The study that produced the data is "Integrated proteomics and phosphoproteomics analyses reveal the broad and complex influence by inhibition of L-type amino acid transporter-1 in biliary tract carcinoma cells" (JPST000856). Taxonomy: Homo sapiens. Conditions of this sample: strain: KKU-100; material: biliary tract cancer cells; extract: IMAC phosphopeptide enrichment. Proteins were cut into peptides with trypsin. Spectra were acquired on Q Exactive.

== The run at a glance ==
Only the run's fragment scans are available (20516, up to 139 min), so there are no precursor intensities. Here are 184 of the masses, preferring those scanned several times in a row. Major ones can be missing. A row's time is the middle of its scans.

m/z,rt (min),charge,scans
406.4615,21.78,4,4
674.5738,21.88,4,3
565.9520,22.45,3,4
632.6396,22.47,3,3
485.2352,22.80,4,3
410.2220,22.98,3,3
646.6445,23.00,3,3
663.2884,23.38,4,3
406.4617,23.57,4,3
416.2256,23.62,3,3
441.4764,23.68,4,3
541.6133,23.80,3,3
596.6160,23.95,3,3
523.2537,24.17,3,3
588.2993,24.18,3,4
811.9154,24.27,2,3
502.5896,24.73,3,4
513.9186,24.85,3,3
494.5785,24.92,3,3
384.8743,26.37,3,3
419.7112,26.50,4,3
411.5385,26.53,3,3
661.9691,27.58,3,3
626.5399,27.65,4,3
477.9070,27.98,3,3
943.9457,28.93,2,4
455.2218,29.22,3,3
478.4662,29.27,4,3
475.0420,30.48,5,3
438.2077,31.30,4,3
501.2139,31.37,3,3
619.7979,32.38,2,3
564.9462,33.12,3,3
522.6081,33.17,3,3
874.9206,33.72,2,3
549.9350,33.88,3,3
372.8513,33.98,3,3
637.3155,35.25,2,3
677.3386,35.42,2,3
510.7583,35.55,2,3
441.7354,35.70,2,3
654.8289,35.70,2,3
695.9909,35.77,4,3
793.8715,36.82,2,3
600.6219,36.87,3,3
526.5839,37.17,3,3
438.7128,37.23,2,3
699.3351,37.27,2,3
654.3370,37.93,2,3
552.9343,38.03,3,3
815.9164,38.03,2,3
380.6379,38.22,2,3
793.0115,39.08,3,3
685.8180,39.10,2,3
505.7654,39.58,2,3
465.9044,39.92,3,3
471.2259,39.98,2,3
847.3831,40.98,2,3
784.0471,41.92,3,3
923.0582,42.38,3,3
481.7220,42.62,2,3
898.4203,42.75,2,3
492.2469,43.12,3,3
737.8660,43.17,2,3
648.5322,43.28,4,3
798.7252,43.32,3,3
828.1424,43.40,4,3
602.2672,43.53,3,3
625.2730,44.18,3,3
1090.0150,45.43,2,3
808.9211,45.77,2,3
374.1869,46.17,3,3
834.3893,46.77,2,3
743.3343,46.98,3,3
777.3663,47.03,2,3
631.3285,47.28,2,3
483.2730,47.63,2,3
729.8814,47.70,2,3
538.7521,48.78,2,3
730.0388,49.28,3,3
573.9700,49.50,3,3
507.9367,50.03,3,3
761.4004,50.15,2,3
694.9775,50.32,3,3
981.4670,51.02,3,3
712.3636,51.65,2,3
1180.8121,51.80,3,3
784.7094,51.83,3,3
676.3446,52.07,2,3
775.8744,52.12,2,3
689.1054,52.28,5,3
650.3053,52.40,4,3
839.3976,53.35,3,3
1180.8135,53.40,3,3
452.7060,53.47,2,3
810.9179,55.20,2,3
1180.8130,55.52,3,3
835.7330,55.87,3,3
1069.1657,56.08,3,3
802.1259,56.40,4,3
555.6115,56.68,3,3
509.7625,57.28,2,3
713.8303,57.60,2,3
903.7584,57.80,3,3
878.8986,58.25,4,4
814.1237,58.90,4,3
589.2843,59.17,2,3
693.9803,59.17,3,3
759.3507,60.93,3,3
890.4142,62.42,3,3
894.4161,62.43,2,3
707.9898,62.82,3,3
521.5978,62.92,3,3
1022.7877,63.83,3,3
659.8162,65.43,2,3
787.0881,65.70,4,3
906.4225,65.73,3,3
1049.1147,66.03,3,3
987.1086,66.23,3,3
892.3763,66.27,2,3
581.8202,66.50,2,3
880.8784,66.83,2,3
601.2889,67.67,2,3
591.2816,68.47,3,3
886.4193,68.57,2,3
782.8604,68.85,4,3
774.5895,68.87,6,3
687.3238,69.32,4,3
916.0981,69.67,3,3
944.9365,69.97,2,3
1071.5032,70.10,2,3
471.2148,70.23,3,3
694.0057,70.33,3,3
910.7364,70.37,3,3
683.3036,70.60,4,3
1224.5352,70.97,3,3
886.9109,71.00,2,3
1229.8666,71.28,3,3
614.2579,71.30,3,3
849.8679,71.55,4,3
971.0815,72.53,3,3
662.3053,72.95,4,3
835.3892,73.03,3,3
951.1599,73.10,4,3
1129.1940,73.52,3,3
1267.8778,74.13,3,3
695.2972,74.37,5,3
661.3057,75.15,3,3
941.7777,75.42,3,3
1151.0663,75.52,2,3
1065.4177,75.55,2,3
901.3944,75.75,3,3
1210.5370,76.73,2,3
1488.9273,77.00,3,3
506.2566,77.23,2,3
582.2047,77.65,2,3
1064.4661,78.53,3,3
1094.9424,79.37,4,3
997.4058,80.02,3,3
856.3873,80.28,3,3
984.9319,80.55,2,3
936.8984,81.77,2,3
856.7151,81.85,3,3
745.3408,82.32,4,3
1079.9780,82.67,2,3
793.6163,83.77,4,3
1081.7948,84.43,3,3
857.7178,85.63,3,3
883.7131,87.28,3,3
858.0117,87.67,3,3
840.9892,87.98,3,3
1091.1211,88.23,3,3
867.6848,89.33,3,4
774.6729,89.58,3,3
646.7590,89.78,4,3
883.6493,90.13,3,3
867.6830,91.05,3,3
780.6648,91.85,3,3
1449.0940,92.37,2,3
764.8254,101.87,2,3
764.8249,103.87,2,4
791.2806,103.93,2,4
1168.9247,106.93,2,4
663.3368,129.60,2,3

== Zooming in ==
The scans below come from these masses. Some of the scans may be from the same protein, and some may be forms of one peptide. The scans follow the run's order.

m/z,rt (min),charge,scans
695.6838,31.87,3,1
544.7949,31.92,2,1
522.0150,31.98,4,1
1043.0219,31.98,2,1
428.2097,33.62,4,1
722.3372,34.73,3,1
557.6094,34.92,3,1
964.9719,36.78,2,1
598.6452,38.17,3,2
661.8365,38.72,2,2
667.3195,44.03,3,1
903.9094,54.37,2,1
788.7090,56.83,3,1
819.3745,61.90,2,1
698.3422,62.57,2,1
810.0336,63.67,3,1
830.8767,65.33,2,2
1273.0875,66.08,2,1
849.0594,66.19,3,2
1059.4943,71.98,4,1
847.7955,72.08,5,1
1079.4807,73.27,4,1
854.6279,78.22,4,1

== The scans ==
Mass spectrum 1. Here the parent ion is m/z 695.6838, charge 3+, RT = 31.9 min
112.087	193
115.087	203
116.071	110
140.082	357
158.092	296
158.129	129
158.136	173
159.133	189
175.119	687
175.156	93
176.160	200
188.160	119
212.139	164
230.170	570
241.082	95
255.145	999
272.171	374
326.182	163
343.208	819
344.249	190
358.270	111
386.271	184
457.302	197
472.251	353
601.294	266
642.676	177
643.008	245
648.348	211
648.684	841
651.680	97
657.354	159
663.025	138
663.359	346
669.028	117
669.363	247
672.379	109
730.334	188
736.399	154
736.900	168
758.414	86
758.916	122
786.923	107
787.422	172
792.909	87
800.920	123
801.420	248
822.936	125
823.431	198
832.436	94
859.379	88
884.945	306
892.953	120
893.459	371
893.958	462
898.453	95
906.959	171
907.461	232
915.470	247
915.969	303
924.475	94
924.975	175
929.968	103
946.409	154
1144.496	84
Fragment assignments: 112.087 R-NH3 immonium, 158.092 y1-NH3, 175.119 y1, 230.170 intact tag, 255.145 y2-NH3, 272.171 y2, 326.182 y3-NH3, 343.208 y3, 386.271 b1, 457.302 b4-H3PO4^2+, 472.251 y4, 601.294 y5, 663.025 prec-H3PO4^3+, 730.334 y6, 758.414 b9-H3PO4^2+, 758.916 b9-H3PO4^2+ iso1, 822.936 b10-H3PO4^2+, 823.431 b10-H3PO4^2+ iso1, 859.379 y7, 946.409 y8
Assignment: [TMT6plex]-RK[TMT6plex]TS[Phospho]QSEEEEAPR, more likely than not; alternatively [TMT6plex]-RK[TMT6plex]T[Phospho]SQSEEEEAPR, less likely
The site of the modification is ambiguous.
From: [F-actin]-monooxygenase MICAL3 (MICAL3, Q7RTP6)

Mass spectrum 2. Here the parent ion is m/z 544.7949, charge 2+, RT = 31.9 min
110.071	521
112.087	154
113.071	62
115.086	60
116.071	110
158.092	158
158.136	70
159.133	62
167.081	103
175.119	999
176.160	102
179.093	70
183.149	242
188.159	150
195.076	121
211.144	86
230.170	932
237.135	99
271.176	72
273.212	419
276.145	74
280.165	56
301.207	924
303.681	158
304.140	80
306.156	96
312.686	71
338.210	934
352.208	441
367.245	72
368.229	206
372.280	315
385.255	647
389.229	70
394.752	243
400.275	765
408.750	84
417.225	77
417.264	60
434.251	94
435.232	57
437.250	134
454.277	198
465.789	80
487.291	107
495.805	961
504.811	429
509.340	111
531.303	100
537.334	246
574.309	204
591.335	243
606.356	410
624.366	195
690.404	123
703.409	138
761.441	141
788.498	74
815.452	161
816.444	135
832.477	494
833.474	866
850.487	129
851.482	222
Fragment assignments: 110.071 H immonium, 112.087 R-NH3 immonium, 158.092 y1-NH3, 175.119 y1, 183.149 PI-CO internal, 211.144 PI internal, 230.170 intact tag, 237.135 VH internal, 271.176 y2-NH3, 273.212 a1, 301.207 b1, 303.681 b4-H3PO4^2+, 352.208 b5-H3PO4^2+, 367.245 y3-H2O, 368.229 y3-NH3, 372.280 a2, 385.255 y3, 400.275 b2, 408.750 b6-H3PO4^2+, 454.277 y4-H3PO4, 495.805 prec-H3PO4^2+, 509.340 a3, 537.334 b3, 591.335 y5-H3PO4, 606.356 b4-H3PO4, 690.404 y6-H3PO4, 703.409 b5-H3PO4
Assignment: [TMT6plex]-AVHS[Phospho]PIR, almost certain
From: [F-actin]-monooxygenase MICAL3 (MICAL3, Q7RTP6)

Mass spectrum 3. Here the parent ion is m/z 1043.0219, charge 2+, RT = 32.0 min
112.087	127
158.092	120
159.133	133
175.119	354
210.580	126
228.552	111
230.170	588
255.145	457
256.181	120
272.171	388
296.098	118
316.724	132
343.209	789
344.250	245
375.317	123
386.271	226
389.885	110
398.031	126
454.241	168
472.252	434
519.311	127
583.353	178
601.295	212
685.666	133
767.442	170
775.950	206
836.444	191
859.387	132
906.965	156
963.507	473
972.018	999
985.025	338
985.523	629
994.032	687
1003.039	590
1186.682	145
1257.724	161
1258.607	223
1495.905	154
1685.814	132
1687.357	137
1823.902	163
Fragment assignments: 112.087 R-NH3 immonium, 158.092 y1-NH3, 175.119 y1, 230.170 intact tag, 255.145 y2-NH3, 272.171 y2, 343.209 y3, 386.271 b1, 454.241 y4-H2O, 472.252 y4, 601.295 y5, 859.387 y7, 994.032 prec-H3PO4^2+, 1257.724 b7-H3PO4
Assignment: [TMT6plex]-RK[TMT6plex]TSQS[Phospho]EEEEAPR, about even; alternatively [TMT6plex]-RK[TMT6plex]TS[Phospho]QSEEEEAPR, less likely; alternatively [TMT6plex]-RK[TMT6plex]T[Phospho]SQSEEEEAPR, less likely
The site of the modification is ambiguous.
From: [F-actin]-monooxygenase MICAL3 (MICAL3, Q7RTP6)

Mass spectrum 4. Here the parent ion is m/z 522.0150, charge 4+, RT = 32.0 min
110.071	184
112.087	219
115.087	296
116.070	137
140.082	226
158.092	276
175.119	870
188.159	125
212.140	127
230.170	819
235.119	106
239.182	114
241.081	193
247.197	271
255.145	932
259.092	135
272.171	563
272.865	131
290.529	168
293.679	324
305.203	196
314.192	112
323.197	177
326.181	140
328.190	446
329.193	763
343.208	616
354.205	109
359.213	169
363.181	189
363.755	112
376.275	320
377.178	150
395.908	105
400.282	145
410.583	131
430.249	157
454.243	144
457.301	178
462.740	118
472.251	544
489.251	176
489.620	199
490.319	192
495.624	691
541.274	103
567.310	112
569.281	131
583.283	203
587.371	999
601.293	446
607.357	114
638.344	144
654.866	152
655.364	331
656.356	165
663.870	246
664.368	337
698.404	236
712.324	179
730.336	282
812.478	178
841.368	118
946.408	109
Fragment assignments: 112.087 R-NH3 immonium, 158.092 y1-NH3, 175.119 y1, 230.170 intact tag, 255.145 y2-NH3, 272.171 y2, 326.181 y3-NH3, 343.208 y3, 363.755 b2-NH3^2+, 454.243 y4-H2O, 457.301 b4-H3PO4^2+, 472.251 y4, 583.283 y5-H2O, 601.293 y5, 712.324 y6-H2O, 730.336 y6, 841.368 y7-H2O, 946.408 y8
Assignment: [TMT6plex]-RK[TMT6plex]TS[Phospho]QSEEEEAPR, more likely than not; alternatively [TMT6plex]-RK[TMT6plex]T[Phospho]SQSEEEEAPR, less likely
The site of the modification is ambiguous.
From: [F-actin]-monooxygenase MICAL3 (MICAL3, Q7RTP6)

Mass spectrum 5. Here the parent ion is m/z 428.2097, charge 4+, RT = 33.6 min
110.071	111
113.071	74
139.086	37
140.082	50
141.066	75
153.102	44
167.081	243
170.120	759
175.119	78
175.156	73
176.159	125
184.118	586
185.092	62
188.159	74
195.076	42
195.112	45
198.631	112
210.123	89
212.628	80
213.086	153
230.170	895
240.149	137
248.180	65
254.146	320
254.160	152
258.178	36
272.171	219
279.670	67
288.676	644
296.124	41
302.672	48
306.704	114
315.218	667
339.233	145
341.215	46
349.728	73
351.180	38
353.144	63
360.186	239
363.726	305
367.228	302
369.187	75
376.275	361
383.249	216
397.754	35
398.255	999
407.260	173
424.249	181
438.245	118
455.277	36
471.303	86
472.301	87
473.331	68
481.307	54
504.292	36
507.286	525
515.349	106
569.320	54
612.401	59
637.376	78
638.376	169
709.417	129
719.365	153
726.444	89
Fragment assignments: 110.071 H immonium, 184.118 b1^2+, 185.092 PD-CO internal, 212.628 b2^2+, 213.086 PD internal, 230.170 intact tag, 254.146 b3-H3PO4^2+, 254.160 PR internal, 258.178 y2-NH3^2+, 302.672 b4-H3PO4^2+, 306.704 y3-NH3^2+, 315.218 y3^2+, 339.233 a1, 349.728 y4-H3PO4^2+, 360.186 b5-H3PO4^2+, 367.228 b1, 369.187 y7^3+, 376.275 y1, 398.255 y5-H3PO4^2+, 424.249 b2, 504.292 y7-H3PO4^2+, 507.286 b3-H3PO4, 515.349 y2-NH3, 612.401 y3-NH3, 719.365 b5-H3PO4
Assignment: [TMT6plex]-HGT[Phospho]PDPS[Phospho]PRK[TMT6plex], almost certain
From: BUD13 homolog (BUD13, Q9BRD0)

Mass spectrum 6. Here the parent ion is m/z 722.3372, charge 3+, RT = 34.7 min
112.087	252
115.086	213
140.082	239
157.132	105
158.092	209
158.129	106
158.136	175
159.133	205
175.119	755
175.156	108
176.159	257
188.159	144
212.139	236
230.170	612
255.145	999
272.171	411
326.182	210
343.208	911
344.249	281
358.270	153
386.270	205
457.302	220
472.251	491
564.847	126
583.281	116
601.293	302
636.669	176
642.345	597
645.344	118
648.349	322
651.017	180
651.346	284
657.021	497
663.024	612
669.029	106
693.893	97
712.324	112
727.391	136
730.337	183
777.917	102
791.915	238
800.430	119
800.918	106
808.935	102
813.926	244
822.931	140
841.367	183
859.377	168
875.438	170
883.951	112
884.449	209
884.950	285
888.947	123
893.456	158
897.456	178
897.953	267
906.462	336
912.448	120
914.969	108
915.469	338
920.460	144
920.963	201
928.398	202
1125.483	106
Fragment assignments: 112.087 R-NH3 immonium, 158.092 y1-NH3, 175.119 y1, 230.170 intact tag, 255.145 y2-NH3, 272.171 y2, 326.182 y3-NH3, 343.208 y3, 386.270 b1, 457.302 b4-H3PO4^2+, 472.251 y4, 583.281 y5-H2O, 601.293 y5, 712.324 y6-H2O, 730.337 y6, 841.367 y7-H2O, 859.377 y7, 928.398 y8-H3PO4
Assignment: [TMT6plex]-RK[TMT6plex]TS[Phospho]QS[Phospho]EEEEAPR, more likely than not; alternatively [TMT6plex]-RK[TMT6plex]T[Phospho]SQS[Phospho]EEEEAPR, less likely
The site of the modification is ambiguous.
From: [F-actin]-monooxygenase MICAL3 (MICAL3, Q7RTP6)

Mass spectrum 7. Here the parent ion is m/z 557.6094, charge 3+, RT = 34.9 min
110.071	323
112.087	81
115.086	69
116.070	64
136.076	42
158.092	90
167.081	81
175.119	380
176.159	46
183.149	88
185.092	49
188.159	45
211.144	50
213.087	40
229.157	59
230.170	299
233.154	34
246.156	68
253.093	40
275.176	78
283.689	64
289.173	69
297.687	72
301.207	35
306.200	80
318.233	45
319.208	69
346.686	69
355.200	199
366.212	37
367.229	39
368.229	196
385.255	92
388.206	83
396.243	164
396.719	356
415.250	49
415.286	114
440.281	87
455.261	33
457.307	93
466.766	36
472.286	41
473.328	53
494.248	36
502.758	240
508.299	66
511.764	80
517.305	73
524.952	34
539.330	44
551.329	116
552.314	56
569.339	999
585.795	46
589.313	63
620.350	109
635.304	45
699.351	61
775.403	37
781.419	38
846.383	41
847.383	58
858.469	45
Fragment assignments: 110.071 H immonium, 112.087 R-NH3 immonium, 158.092 y1-NH3, 167.081 PS-H2O internal, 175.119 y1, 183.149 PL-CO internal, 185.092 PS internal, 211.144 PL internal, 213.087 PD internal, 229.157 b2^2+, 230.170 intact tag, 253.093 HD internal, 289.173 b3-NH3^2+, 297.687 b3^2+, 301.207 b1, 346.686 b4-NH3^2+, 355.200 b4^2+, 368.229 y3-NH3, 385.255 y3, 396.719 b5-H3PO4^2+, 440.281 b2-NH3, 455.261 y4-NH3, 457.307 b2, 472.286 y4, 502.758 b7-H3PO4^2+, 524.952 prec-H3PO4^3+, 551.329 y5-H2O, 552.314 y5-NH3, 569.339 y5, 781.419 y7
Assignment: [TMT6plex]-ARHDT[Phospho]PDPSPLR, almost certain
From: BUD13 homolog (BUD13, Q9BRD0)

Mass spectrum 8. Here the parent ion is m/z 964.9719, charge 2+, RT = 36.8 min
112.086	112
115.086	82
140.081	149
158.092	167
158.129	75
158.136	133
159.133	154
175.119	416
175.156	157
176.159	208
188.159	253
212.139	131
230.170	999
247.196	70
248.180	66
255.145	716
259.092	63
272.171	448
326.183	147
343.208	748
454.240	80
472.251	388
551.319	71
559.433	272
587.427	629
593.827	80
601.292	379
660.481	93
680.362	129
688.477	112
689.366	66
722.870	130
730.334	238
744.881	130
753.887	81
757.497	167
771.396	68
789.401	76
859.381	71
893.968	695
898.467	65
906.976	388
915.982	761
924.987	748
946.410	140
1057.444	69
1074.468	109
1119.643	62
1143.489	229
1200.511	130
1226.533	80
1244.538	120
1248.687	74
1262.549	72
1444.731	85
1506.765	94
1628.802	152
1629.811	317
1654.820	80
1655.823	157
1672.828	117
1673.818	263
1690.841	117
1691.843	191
Fragment assignments: 112.086 R-NH3 immonium, 158.092 y1-NH3, 175.119 y1, 230.170 intact tag, 255.145 y2-NH3, 259.092 EE internal, 272.171 y2, 326.183 y3-NH3, 343.208 y3, 454.240 y4-H2O, 472.251 y4, 551.319 b6-H3PO4^2+, 559.433 a1, 587.427 b1, 601.292 y5, 660.481 a2, 680.362 b8-H3PO4^2+, 688.477 b2, 730.334 y6, 744.881 b9-H3PO4^2+, 757.497 b3-H3PO4, 859.381 y7, 915.982 prec-H3PO4^2+, 946.410 y8, 1057.444 y9-NH3, 1074.468 y9, 1143.489 y10-H3PO4, 1244.538 y11-H3PO4
Assignment: [TMT6plex]-K[TMT6plex]TS[Phospho]QSEEEEAPR, almost certain
From: [F-actin]-monooxygenase MICAL3 (MICAL3, Q7RTP6)

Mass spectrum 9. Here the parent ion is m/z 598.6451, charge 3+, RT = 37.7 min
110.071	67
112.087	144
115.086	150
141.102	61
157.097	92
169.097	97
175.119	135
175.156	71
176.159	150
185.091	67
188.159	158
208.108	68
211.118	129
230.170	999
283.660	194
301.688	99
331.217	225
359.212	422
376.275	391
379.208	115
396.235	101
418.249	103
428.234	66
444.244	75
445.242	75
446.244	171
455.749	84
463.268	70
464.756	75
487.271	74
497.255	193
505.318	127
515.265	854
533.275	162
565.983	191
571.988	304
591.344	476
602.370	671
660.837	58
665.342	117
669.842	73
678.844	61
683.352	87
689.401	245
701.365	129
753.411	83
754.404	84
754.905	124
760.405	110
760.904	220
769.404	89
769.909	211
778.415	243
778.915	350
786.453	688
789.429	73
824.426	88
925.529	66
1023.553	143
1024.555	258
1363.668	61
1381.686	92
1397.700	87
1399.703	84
Fragment assignments: 112.087 R-NH3 immonium, 141.102 PA-CO internal, 157.097 PS-CO internal, 169.097 PA internal, 185.091 PS internal, 230.170 intact tag, 301.688 y3^2+, 331.217 a1, 359.212 b1, 376.275 y1, 396.235 PAAR internal, 418.249 a2, 428.234 b2-H2O, 446.244 b2, 455.749 b7-H3PO4^2+, 463.268 y6-NH3^2+, 505.318 y2, 515.265 b3-H3PO4, 565.983 prec-H3PO4^3+, 591.344 y9^2+, 602.370 y3, 660.837 b11-H3PO4^2+, 683.352 b5-H3PO4, 689.401 y4, 786.453 y5, 925.529 y6-NH3
Assignment: [TMT6plex]-ESS[Phospho]PAARPSPEK[TMT6plex], almost certain
From: Centrosomal protein of 170 kDa protein B (CEP170B, Q9Y4F5)

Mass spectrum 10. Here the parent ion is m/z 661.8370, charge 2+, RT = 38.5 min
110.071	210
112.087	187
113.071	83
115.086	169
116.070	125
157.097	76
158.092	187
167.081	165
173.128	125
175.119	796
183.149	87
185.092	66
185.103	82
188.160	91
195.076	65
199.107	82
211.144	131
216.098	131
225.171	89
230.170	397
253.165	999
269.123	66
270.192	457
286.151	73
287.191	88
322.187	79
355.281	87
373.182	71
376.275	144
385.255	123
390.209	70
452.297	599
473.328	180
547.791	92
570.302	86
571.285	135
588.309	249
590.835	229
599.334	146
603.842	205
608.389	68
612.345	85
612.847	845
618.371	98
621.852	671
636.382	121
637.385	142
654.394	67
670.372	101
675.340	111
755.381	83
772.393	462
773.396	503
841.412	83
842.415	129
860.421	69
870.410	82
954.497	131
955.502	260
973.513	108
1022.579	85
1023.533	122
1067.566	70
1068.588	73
Fragment assignments: 112.087 R-NH3 immonium, 158.092 y1-NH3, 175.119 y1, 230.170 intact tag, 270.192 y2-H2O, 287.191 b1, 385.255 y3, 599.334 b4, 612.847 prec-H3PO4^2+, 670.372 b5
Assignment: [TMT6plex]-GPSQATS[Phospho]PIR, more likely than not; alternatively [TMT6plex]-GPSQAT[Phospho]SPIR, less likely
The site of the modification is ambiguous.
From: [F-actin]-monooxygenase MICAL3 (MICAL3, Q7RTP6)

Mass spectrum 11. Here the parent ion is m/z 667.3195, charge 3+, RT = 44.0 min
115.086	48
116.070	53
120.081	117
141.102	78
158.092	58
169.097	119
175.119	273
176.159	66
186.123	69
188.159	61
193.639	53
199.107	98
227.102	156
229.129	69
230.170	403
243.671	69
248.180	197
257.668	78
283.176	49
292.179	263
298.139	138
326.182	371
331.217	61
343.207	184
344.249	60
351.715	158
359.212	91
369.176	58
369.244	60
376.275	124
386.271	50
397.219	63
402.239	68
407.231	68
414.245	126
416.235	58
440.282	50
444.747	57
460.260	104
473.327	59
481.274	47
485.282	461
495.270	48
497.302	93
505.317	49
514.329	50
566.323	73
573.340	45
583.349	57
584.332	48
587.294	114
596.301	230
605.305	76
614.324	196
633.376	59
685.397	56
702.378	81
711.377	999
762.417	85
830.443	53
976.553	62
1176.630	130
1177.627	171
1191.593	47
Fragment assignments: 120.081 F immonium, 141.102 AP-CO internal, 158.092 y1-NH3, 169.097 AP internal, 175.119 y1, 193.639 b1^2+, 199.107 PE-CO internal, 227.102 PE internal, 229.129 y2-NH3, 230.170 intact tag, 257.668 b3^2+, 292.179 b4-H3PO4^2+, 298.139 PEA internal, 326.182 y3-NH3, 343.207 y3, 369.176 PEAA internal, 386.271 b1, 397.219 y4-NH3, 414.245 y4, 416.235 b6-H3PO4^2+, 440.282 b2-NH3, 444.747 b7-H3PO4^2+, 485.282 y5, 495.270 b8-H3PO4^2+, 497.302 b3-NH3, 514.329 b3, 583.349 b4-H3PO4, 596.301 b10-H3PO4^2+, 614.324 y6, 711.377 y7, 1191.593 b10-H3PO4
Assignment: [TMT6plex]-RAGS[Phospho]FTGTSDPEAAPAR, highly likely; alternatively [TMT6plex]-RAGSFT[Phospho]GTSDPEAAPAR, less likely
The site of the modification is ambiguous.
From: Centrosomal protein of 170 kDa protein B (CEP170B, Q9Y4F5)

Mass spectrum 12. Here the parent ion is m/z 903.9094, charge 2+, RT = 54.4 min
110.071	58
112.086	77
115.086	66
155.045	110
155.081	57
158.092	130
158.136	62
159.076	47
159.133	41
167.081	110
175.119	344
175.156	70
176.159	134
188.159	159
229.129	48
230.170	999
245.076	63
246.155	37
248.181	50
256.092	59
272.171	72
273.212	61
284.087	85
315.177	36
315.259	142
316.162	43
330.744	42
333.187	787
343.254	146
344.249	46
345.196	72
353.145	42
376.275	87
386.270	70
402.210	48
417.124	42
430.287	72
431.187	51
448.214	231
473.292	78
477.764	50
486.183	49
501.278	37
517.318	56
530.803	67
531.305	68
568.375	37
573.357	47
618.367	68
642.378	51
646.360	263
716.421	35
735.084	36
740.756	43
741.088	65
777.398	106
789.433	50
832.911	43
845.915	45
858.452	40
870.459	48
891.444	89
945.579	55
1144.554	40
Fragment assignments: no ion series assigned
Assignment: unidentified

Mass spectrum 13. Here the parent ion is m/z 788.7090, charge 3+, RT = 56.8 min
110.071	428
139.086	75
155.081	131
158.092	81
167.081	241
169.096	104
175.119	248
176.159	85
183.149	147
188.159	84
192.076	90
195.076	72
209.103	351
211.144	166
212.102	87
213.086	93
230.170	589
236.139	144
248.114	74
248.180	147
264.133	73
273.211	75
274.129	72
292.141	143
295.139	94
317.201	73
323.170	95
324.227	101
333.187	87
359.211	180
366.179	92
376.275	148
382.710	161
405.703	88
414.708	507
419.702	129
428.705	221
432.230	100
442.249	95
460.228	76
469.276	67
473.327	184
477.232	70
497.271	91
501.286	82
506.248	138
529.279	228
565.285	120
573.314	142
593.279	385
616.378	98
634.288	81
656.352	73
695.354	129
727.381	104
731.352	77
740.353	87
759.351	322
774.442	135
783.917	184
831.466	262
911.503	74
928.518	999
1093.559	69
Fragment assignments: 158.092 y1-NH3, 175.119 y1, 212.102 PGG internal, 230.170 intact tag, 333.187 y3, 359.211 b1, 442.249 b2-CH4SO, 497.271 PGGTAL internal, 506.248 b2, 529.279 b3-CH4SO, 565.285 a3, 593.279 b3, 616.378 y6, 759.351 b5-H3PO4, 774.442 y8, 831.466 y9, 928.518 y10
Assignment: [TMT6plex]-EM[Oxidation]SPS[Phospho]PPAAQDPGGTALVSAR, almost certain
From: Centrosomal protein of 170 kDa protein B (CEP170B, Q9Y4F5)

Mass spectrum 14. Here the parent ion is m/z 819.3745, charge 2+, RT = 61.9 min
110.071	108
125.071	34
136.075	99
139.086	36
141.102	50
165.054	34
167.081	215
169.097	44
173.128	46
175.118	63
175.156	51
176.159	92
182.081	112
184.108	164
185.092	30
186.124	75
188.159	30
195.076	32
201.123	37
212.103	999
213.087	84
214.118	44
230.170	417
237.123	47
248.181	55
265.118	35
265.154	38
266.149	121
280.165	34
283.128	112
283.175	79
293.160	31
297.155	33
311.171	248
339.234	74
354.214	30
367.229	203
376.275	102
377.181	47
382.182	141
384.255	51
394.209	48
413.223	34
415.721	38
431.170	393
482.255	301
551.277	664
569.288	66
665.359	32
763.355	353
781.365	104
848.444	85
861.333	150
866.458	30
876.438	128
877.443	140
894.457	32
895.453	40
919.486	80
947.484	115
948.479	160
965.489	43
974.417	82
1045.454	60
Fragment assignments: 110.071 H immonium, 136.075 Y immonium, 182.081 y1, 230.170 intact tag, 265.118 y2-H2O, 283.128 y2, 311.171 PNV internal, 339.234 a1, 367.229 b1, 482.255 b2, 551.277 b3-H3PO4, 763.355 b5-H3PO4, 861.333 b5, 876.438 b6-H3PO4, 877.443 b6-H3PO4 iso1, 947.484 b7-H3PO4, 974.417 b6, 1045.454 b7
Assignment: [TMT6plex]-HDS[Phospho]PDLAPNVTY, almost certain
From: BUD13 homolog (BUD13, Q9BRD0)

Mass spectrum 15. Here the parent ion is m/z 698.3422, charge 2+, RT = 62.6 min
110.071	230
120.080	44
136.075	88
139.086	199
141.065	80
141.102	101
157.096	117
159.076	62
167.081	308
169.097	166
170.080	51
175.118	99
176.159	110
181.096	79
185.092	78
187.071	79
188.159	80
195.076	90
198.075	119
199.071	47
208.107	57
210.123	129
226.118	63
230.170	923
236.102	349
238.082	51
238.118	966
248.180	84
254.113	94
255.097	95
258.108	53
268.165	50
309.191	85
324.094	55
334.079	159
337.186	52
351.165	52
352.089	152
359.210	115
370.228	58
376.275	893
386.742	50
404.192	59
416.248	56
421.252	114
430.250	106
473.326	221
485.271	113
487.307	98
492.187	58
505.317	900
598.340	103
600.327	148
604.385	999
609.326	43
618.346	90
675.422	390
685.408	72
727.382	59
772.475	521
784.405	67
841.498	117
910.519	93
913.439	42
Fragment assignments: 230.170 intact tag, 268.165 PAV internal, 334.079 PSS[Phospho]-H2O internal, 352.089 PSS[Phospho] internal, 376.275 y1, 386.742 y5^2+, 421.252 y6-H3PO4^2+, 487.307 y2-H2O, 505.317 y2, 604.385 y3, 675.422 y4, 772.475 y5, 841.498 y6-H3PO4
Assignment: [Acetyl]-MVPSS[Phospho]PAVEK[TMT6plex], highly likely
From: Reduced folate transporter (SLC19A1, P41440)

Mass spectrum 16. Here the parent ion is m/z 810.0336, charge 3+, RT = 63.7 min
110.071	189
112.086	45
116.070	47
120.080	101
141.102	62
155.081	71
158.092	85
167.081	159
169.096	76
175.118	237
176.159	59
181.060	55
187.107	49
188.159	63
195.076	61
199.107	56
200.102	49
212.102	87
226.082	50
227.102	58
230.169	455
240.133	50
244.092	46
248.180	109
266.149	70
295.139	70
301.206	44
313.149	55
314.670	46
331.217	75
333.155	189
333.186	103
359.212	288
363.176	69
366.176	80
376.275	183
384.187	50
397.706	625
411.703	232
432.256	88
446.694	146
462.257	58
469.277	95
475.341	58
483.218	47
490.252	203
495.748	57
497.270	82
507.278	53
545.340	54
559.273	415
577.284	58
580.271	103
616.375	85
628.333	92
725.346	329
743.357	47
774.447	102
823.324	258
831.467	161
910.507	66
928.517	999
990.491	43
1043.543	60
Against scan 13, this peptide measures about 63.97 Da heavier. Shared peaks include that scan's b1, y1, y3, y6, y8, y9 and y10.
Fragment assignments: 112.086 R-NH3 immonium, 141.102 PA-CO internal, 155.081 PG internal, 158.092 y1-NH3, 169.096 PA internal, 175.118 y1, 187.107 VS internal, 200.102 AQ internal, 212.102 PGG internal, 230.169 intact tag, 240.133 PAA internal, 244.092 QD internal, 266.149 PPA internal, 313.149 PGGT internal, 331.217 a1, 333.186 y3, 359.212 b1, 384.187 PGGTA internal, 432.256 y4, 462.257 a2, 483.218 PAAQD internal, 490.252 b2, 497.270 PGGTAL internal, 545.340 y5, 559.273 b3-H3PO4, 580.271 PPAAQD internal, 616.375 y6, 774.447 y8, 823.324 b5-H3PO4, 831.467 y9, 910.507 y10-H2O, 928.517 y10, 1043.543 y11
Assignment: [TMT6plex]-EMS[Phospho]PS[Phospho]PPAAQDPGGTALVSAR, almost certain
From: Centrosomal protein of 170 kDa protein B (CEP170B, Q9Y4F5)

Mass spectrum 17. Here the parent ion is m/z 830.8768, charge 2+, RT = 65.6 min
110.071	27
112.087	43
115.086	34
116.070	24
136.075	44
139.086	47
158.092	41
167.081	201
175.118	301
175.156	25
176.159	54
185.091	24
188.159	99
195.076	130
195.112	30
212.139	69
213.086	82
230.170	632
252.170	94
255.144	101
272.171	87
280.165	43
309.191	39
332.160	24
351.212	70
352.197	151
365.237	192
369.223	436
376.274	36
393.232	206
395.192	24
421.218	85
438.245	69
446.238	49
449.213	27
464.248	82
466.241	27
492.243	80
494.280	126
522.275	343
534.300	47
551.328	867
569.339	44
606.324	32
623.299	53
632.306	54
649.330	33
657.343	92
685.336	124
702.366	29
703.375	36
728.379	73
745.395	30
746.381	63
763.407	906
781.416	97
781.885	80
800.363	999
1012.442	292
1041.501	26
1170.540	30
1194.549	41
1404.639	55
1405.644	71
Fragment assignments: 112.087 R-NH3 immonium, 136.075 Y immonium, 158.092 y1-NH3, 175.118 y1, 185.091 DP-CO internal, 195.112 PP internal, 213.086 DP internal, 230.170 intact tag, 255.144 y2-NH3, 272.171 y2, 351.212 y3-H2O, 352.197 y3-NH3, 365.237 a1, 369.223 y3, 393.232 b1, 438.245 y4-H3PO4, 494.280 a2, 522.275 b2, 551.328 y5-H3PO4, 657.343 a3, 685.336 b3, 763.407 y7-H3PO4, 781.885 prec-H3PO4^2+, 800.363 b4, 1012.442 b6, 1041.501 y9-H3PO4, 1170.540 y10-H3PO4, 1194.549 b8-H3PO4
Assignment: [TMT6plex]-YEYDPDIS[Phospho]PPR, almost certain
From: BUD13 homolog (BUD13, Q9BRD0)

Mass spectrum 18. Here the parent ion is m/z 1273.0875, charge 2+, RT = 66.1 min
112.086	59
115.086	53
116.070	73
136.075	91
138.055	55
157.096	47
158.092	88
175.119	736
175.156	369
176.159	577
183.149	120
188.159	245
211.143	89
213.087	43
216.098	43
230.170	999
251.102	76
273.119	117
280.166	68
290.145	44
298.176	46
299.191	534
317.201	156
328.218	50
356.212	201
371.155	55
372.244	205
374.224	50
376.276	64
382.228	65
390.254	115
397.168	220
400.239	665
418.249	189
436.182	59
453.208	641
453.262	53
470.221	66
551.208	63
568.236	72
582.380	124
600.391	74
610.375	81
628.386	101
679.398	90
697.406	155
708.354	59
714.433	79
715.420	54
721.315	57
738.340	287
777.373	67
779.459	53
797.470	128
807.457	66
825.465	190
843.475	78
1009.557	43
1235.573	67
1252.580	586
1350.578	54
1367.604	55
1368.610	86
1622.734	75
Fragment assignments: 112.086 R-NH3 immonium, 136.075 Y immonium, 157.096 GV internal, 158.092 y1-NH3, 175.119 y1, 183.149 PL-CO internal, 211.143 PL internal, 216.098 SQ internal, 230.170 intact tag, 273.119 y2-NH3, 280.166 PLS-H2O internal, 290.145 y2, 298.176 PLS internal, 317.201 b1, 390.254 a2, 400.239 b2-H2O, 418.249 b2, 436.182 y3-NH3, 453.208 y3, 551.208 y4-NH3, 568.236 y4, 600.391 a4, 610.375 b4-H2O, 628.386 b4, 697.406 b5-H2O, 715.420 b5, 721.315 y6-NH3, 738.340 y6, 825.465 b6-H2O, 843.475 b6, 1009.557 b8-H3PO4, 1252.580 y11, 1350.578 y12-NH3, 1367.604 y12, 1368.610 y12 iso1
Assignment: [TMT6plex]-STPLSQPS[Phospho]AN[Deamidated]GVQTEGLDYDR, highly likely
From: Protein enabled homolog (ENAH, Q8N8S7)

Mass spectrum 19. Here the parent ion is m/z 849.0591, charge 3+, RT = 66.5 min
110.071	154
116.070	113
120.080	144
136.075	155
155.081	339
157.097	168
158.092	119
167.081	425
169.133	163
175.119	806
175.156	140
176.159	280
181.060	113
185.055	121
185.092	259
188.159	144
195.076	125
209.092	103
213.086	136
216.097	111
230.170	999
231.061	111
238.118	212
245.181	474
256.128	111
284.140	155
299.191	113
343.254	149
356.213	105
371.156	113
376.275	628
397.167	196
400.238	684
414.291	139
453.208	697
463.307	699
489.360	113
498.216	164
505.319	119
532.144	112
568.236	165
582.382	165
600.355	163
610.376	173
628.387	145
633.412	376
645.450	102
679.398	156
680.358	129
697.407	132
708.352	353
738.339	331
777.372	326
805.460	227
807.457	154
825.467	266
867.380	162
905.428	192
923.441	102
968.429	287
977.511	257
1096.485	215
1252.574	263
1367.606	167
The same neutral mass as scan 18, in a different charge state and at about the same time. A modification may sit on another residue here, which would move the fragments between the two sites. Recurring here: that scan's y1, y3, y4, y6, y11 and y12.
Fragment assignments: 136.075 Y immonium, 158.092 y1-NH3, 175.119 y1, 230.170 intact tag, 238.118 PSA-H2O internal, 256.128 PSA internal, 371.156 PSAN[Deamidated] internal, 397.167 b1, 400.238 b2-H3PO4, 453.208 y3, 498.216 b2, 568.236 y4, 610.376 b4-H3PO4, 680.358 a4, 697.407 b5-H3PO4, 708.352 b4, 738.339 y6, 777.372 b5-H2O, 825.467 b6-H3PO4, 867.380 y7, 905.428 b6-H2O, 923.441 b6, 968.429 y8, 1096.485 y9, 1252.574 y11, 1367.606 y12
Assignment: [TMT6plex]-S[Phospho]TPLSQPSAN[Deamidated]GVQTEGLDYDR, highly likely
From: Protein enabled homolog (ENAH, Q8N8S7)

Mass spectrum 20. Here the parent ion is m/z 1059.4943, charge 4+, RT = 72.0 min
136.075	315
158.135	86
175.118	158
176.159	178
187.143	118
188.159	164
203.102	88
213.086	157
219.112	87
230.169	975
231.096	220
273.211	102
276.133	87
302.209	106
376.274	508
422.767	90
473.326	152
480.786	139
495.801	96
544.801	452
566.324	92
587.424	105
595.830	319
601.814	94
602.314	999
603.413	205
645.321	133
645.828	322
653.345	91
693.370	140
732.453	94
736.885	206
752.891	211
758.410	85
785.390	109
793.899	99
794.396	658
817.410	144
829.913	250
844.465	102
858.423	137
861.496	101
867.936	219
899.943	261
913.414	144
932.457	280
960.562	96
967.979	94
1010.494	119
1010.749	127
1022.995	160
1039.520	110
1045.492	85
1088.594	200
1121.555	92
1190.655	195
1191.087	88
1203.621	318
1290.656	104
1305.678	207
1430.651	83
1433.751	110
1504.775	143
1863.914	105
Fragment assignments: 136.075 Y immonium, 203.102 ET-CO internal, 213.086 ET-H2O internal, 230.169 intact tag, 231.096 ET internal, 302.209 y3^2+, 376.274 y1, 422.767 b3^2+, 480.786 y6^2+, 544.801 b5^2+, 587.424 b1, 595.830 y8^2+, 602.314 b6^2+, 603.413 y3, 645.828 b7^2+, 653.345 y9^2+, 693.370 b8-H2O^2+, 732.453 y4, 736.885 b9-H3PO4^2+, 752.891 y11^2+, 794.396 b10-H3PO4^2+, 817.410 y12^2+, 829.913 b11-H3PO4^2+, 844.465 y5-NH3, 858.423 b12-H3PO4^2+, 861.496 y5, 867.936 y13^2+, 932.457 y14^2+, 960.562 y6, 1039.520 y16^2+, 1088.594 b5, 1190.655 y8, 1191.087 y19-H3PO4^2+, 1203.621 b6, 1290.656 b7, 1305.678 y9, 1504.775 y11, 1863.914 y14
Assignment: [TMT6plex]-K[TMT6plex]QEEDDSLS[Phospho]DAGT[Phospho]YTIETEAQDTEVEEARK[TMT6plex], about even; alternatively [TMT6plex]-K[TMT6plex]QEEDDSLS[Phospho]DAGTY[Phospho]TIETEAQDTEVEEARK[TMT6plex], less likely; alternatively [TMT6plex]-K[TMT6plex]QEEDDSLS[Phospho]DAGTYT[Phospho]IETEAQDTEVEEARK[TMT6plex], less likely
The site of the modification is ambiguous.
From: Centrosomal protein of 170 kDa protein B (CEP170B, Q9Y4F5)

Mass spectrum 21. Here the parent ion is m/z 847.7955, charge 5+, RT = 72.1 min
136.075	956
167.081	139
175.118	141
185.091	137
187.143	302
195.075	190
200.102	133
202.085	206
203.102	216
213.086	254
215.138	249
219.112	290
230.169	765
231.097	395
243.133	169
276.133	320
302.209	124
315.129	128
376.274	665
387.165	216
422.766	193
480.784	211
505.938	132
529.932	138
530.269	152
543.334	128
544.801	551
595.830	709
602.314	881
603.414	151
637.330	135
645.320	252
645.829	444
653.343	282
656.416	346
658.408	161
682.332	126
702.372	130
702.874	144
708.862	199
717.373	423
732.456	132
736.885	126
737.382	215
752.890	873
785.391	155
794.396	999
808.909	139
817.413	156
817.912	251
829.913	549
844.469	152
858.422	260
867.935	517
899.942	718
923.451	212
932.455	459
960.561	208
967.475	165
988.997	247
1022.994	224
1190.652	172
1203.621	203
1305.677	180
Fragment assignments: 136.075 Y immonium, 200.102 AQ internal, 203.102 ET-CO internal, 213.086 ET-H2O internal, 215.138 IE-CO internal, 230.169 intact tag, 231.097 ET internal, 243.133 IE internal, 302.209 y3^2+, 315.129 AQD internal, 376.274 y1, 422.766 b3^2+, 480.784 y6^2+, 544.801 b5^2+, 595.830 y8^2+, 602.314 b6^2+, 603.414 y3, 645.829 b7^2+, 653.343 y9^2+, 702.372 b8^2+, 702.874 b8^2+ iso1, 708.862 y10-NH3^2+, 717.373 y10^2+, 732.456 y4, 736.885 b9-H3PO4^2+, 737.382 b9-H3PO4^2+ iso1, 752.890 y11^2+, 794.396 b10-H3PO4^2+, 817.413 y12^2+, 817.912 y12^2+ iso1, 829.913 b11-H3PO4^2+, 844.469 y5-NH3, 858.422 b12-H3PO4^2+, 867.935 y13^2+, 923.451 y14-H2O^2+, 932.455 y14^2+, 960.561 y6, 988.997 y15^2+, 1190.652 y8, 1203.621 b6, 1305.677 y9
Assignment: [TMT6plex]-K[TMT6plex]QEEDDSLS[Phospho]DAGTYT[Phospho]IETEAQDTEVEEARK[TMT6plex], about even; alternatively [TMT6plex]-K[TMT6plex]QEEDDSLS[Phospho]DAGT[Phospho]YTIETEAQDTEVEEARK[TMT6plex], less likely; alternatively [TMT6plex]-K[TMT6plex]QEEDDSLS[Phospho]DAGTY[Phospho]TIETEAQDTEVEEARK[TMT6plex], less likely
The site of the modification is ambiguous.
From: Centrosomal protein of 170 kDa protein B (CEP170B, Q9Y4F5)

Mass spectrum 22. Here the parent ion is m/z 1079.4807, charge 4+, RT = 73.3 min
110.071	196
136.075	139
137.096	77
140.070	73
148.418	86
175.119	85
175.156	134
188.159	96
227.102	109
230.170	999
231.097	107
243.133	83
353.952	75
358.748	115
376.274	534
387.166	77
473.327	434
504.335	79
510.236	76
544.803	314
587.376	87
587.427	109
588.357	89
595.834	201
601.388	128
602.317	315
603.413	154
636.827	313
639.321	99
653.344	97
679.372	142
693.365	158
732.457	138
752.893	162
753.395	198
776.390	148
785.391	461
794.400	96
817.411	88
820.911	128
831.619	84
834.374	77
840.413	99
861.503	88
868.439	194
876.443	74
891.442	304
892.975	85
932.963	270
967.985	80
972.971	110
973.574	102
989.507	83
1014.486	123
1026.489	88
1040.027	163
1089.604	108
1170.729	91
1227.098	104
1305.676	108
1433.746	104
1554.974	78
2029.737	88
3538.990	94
Fragment assignments: 136.075 Y immonium, 230.170 intact tag, 376.274 y1, 544.803 b5^2+, 587.427 b1, 595.834 y8^2+, 602.317 b6^2+, 603.413 y3, 636.827 b7-H3PO4^2+, 653.344 y9^2+, 693.365 b8-H3PO4^2+, 732.457 y4, 752.893 y11^2+, 753.395 y11^2+ iso1, 794.400 b10-H3PO4^2+, 817.411 y12^2+, 834.374 b10-H2O^2+, 861.503 y5, 973.574 b4, 1089.604 y7, 1305.676 y9, 1433.746 y10
Assignment: [TMT6plex]-K[TMT6plex]QEEDDS[Phospho]LSDAGTY[Phospho]TIET[Phospho]EAQDTEVEEARK[TMT6plex], less likely; alternatively [TMT6plex]-K[TMT6plex]QEEDDS[Phospho]LSDAGT[Phospho]YTIET[Phospho]EAQDTEVEEARK[TMT6plex], less likely; alternatively [TMT6plex]-K[TMT6plex]QEEDDS[Phospho]LSDAGT[Phospho]Y[Phospho]TIETEAQDTEVEEARK[TMT6plex], less likely; alternatively [TMT6plex]-K[TMT6plex]QEEDDS[Phospho]LSDAGTY[Phospho]T[Phospho]IETEAQDTEVEEARK[TMT6plex], less likely
The site of the modification is ambiguous.
From: Centrosomal protein of 170 kDa protein B (CEP170B, Q9Y4F5), if the peptide is right

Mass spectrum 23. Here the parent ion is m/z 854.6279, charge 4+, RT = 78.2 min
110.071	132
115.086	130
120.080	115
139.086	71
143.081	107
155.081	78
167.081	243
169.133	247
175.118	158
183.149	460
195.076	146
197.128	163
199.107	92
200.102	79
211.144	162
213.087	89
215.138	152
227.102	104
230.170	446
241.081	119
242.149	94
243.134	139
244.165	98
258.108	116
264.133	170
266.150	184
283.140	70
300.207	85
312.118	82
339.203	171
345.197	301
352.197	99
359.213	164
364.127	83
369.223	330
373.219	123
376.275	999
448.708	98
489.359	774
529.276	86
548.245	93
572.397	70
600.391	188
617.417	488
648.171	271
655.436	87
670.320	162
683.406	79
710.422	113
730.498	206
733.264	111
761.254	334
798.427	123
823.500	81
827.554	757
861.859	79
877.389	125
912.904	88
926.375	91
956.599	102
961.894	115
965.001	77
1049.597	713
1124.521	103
Fragment assignments: 230.170 intact tag, 339.203 PLQ internal, 345.197 b1, 376.275 y1, 448.708 b5^2+, 489.359 y2, 600.391 y3-NH3, 617.417 y3, 683.406 b4-H3PO4, 730.498 y4, 798.427 b5-H3PO4, 827.554 y5, 956.599 y6, 1124.521 b7
Assignment: [TMT6plex]-DIRS[Phospho]DVEES[Phospho]DS[Phospho]SEEAAAAQEPLQLK[TMT6plex], less likely; alternatively [TMT6plex]-DIRS[Phospho]DVEES[Phospho]DSS[Phospho]EEAAAAQEPLQLK[TMT6plex], less likely; alternatively [TMT6plex]-DIRS[Phospho]DVEESDS[Phospho]S[Phospho]EEAAAAQEPLQLK[TMT6plex], less likely
The site of the modification is ambiguous.
From: Ceramide synthase 4 (CERS4, Q9HA82), if the peptide is right

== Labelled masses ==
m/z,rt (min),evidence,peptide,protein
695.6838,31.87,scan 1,[TMT6plex]-RK[TMT6plex]TS[Phospho]QSEEEEAPR (site uncertain),MICAL3
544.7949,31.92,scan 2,[TMT6plex]-AVHS[Phospho]PIR,MICAL3
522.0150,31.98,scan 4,[TMT6plex]-RK[TMT6plex]TS[Phospho]QSEEEEAPR (site uncertain),MICAL3
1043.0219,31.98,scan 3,[TMT6plex]-RK[TMT6plex]TSQS[Phospho]EEEEAPR (site uncertain),MICAL3
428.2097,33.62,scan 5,[TMT6plex]-HGT[Phospho]PDPS[Phospho]PRK[TMT6plex],BUD13
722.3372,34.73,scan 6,[TMT6plex]-RK[TMT6plex]TS[Phospho]QS[Phospho]EEEEAPR (site uncertain),MICAL3
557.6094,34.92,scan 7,[TMT6plex]-ARHDT[Phospho]PDPSPLR,BUD13
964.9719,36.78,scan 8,[TMT6plex]-K[TMT6plex]TS[Phospho]QSEEEEAPR,MICAL3
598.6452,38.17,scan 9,[TMT6plex]-ESS[Phospho]PAARPSPEK[TMT6plex],CEP170B
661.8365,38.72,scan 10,[TMT6plex]-GPSQATS[Phospho]PIR (site uncertain),MICAL3
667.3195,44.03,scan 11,[TMT6plex]-RAGS[Phospho]FTGTSDPEAAPAR (site uncertain),CEP170B
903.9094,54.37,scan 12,not assigned,-
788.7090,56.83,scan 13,[TMT6plex]-EM[Oxidation]SPS[Phospho]PPAAQDPGGTALVSAR,CEP170B
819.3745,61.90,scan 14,[TMT6plex]-HDS[Phospho]PDLAPNVTY,BUD13
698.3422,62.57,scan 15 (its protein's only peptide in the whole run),[Acetyl]-MVPSS[Phospho]PAVEK[TMT6plex],SLC19A1 (rests on one peptide)
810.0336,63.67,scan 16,[TMT6plex]-EMS[Phospho]PS[Phospho]PPAAQDPGGTALVSAR,CEP170B
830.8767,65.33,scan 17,[TMT6plex]-YEYDPDIS[Phospho]PPR,BUD13
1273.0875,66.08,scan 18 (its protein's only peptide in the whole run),[TMT6plex]-STPLSQPS[Phospho]AN[Deamidated]GVQTEGLDYDR,ENAH (rests on one peptide)
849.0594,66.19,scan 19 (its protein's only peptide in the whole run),[TMT6plex]-S[Phospho]TPLSQPSAN[Deamidated]GVQTEGLDYDR,ENAH (rests on one peptide)
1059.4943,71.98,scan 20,[TMT6plex]-K[TMT6plex]QEEDDSLS[Phospho]DAGT[Phospho]YTIETEAQDTEVEEARK[TMT6plex] (site uncertain),CEP170B
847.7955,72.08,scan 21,[TMT6plex]-K[TMT6plex]QEEDDSLS[Phospho]DAGTYT[Phospho]IETEAQDTEVEEARK[TMT6plex] (site uncertain),CEP170B
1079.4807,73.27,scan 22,[TMT6plex]-K[TMT6plex]QEEDDS[Phospho]LSDAGTY[Phospho]TIET[Phospho]EAQDTEVEEARK[TMT6plex] (only a guess),"CEP170B, if the peptide is right"
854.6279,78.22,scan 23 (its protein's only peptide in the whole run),[TMT6plex]-DIRS[Phospho]DVEES[Phospho]DS[Phospho]SEEAAAAQEPLQLK[TMT6plex] (only a guess),"CERS4, if the peptide is right (rests on one peptide)"

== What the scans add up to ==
- Scans 1, 2, 3, 4, 6, 8 and 10: 4 peptides of [F-actin]-monooxygenase MICAL3 (MICAL3, Q7RTP6). These scans cover residues 682-694, 1150-1159 and 1218-1224 of its 2002 residues.
- Scans 5, 7, 14 and 17: 4 peptides of BUD13 homolog (BUD13, Q9BRD0). These scans cover residues 133-142, 155-166, 269-280 and 318-328 of its 619 residues.
- Scans 9, 11, 13, 16, 20 and 21: 4 peptides of Centrosomal protein of 170 kDa protein B (CEP170B, Q9Y4F5). These scans cover residues 510-521, 557-586, 984-1004 and 1176-1192 of its 1589 residues. Scan 22 may belong here too.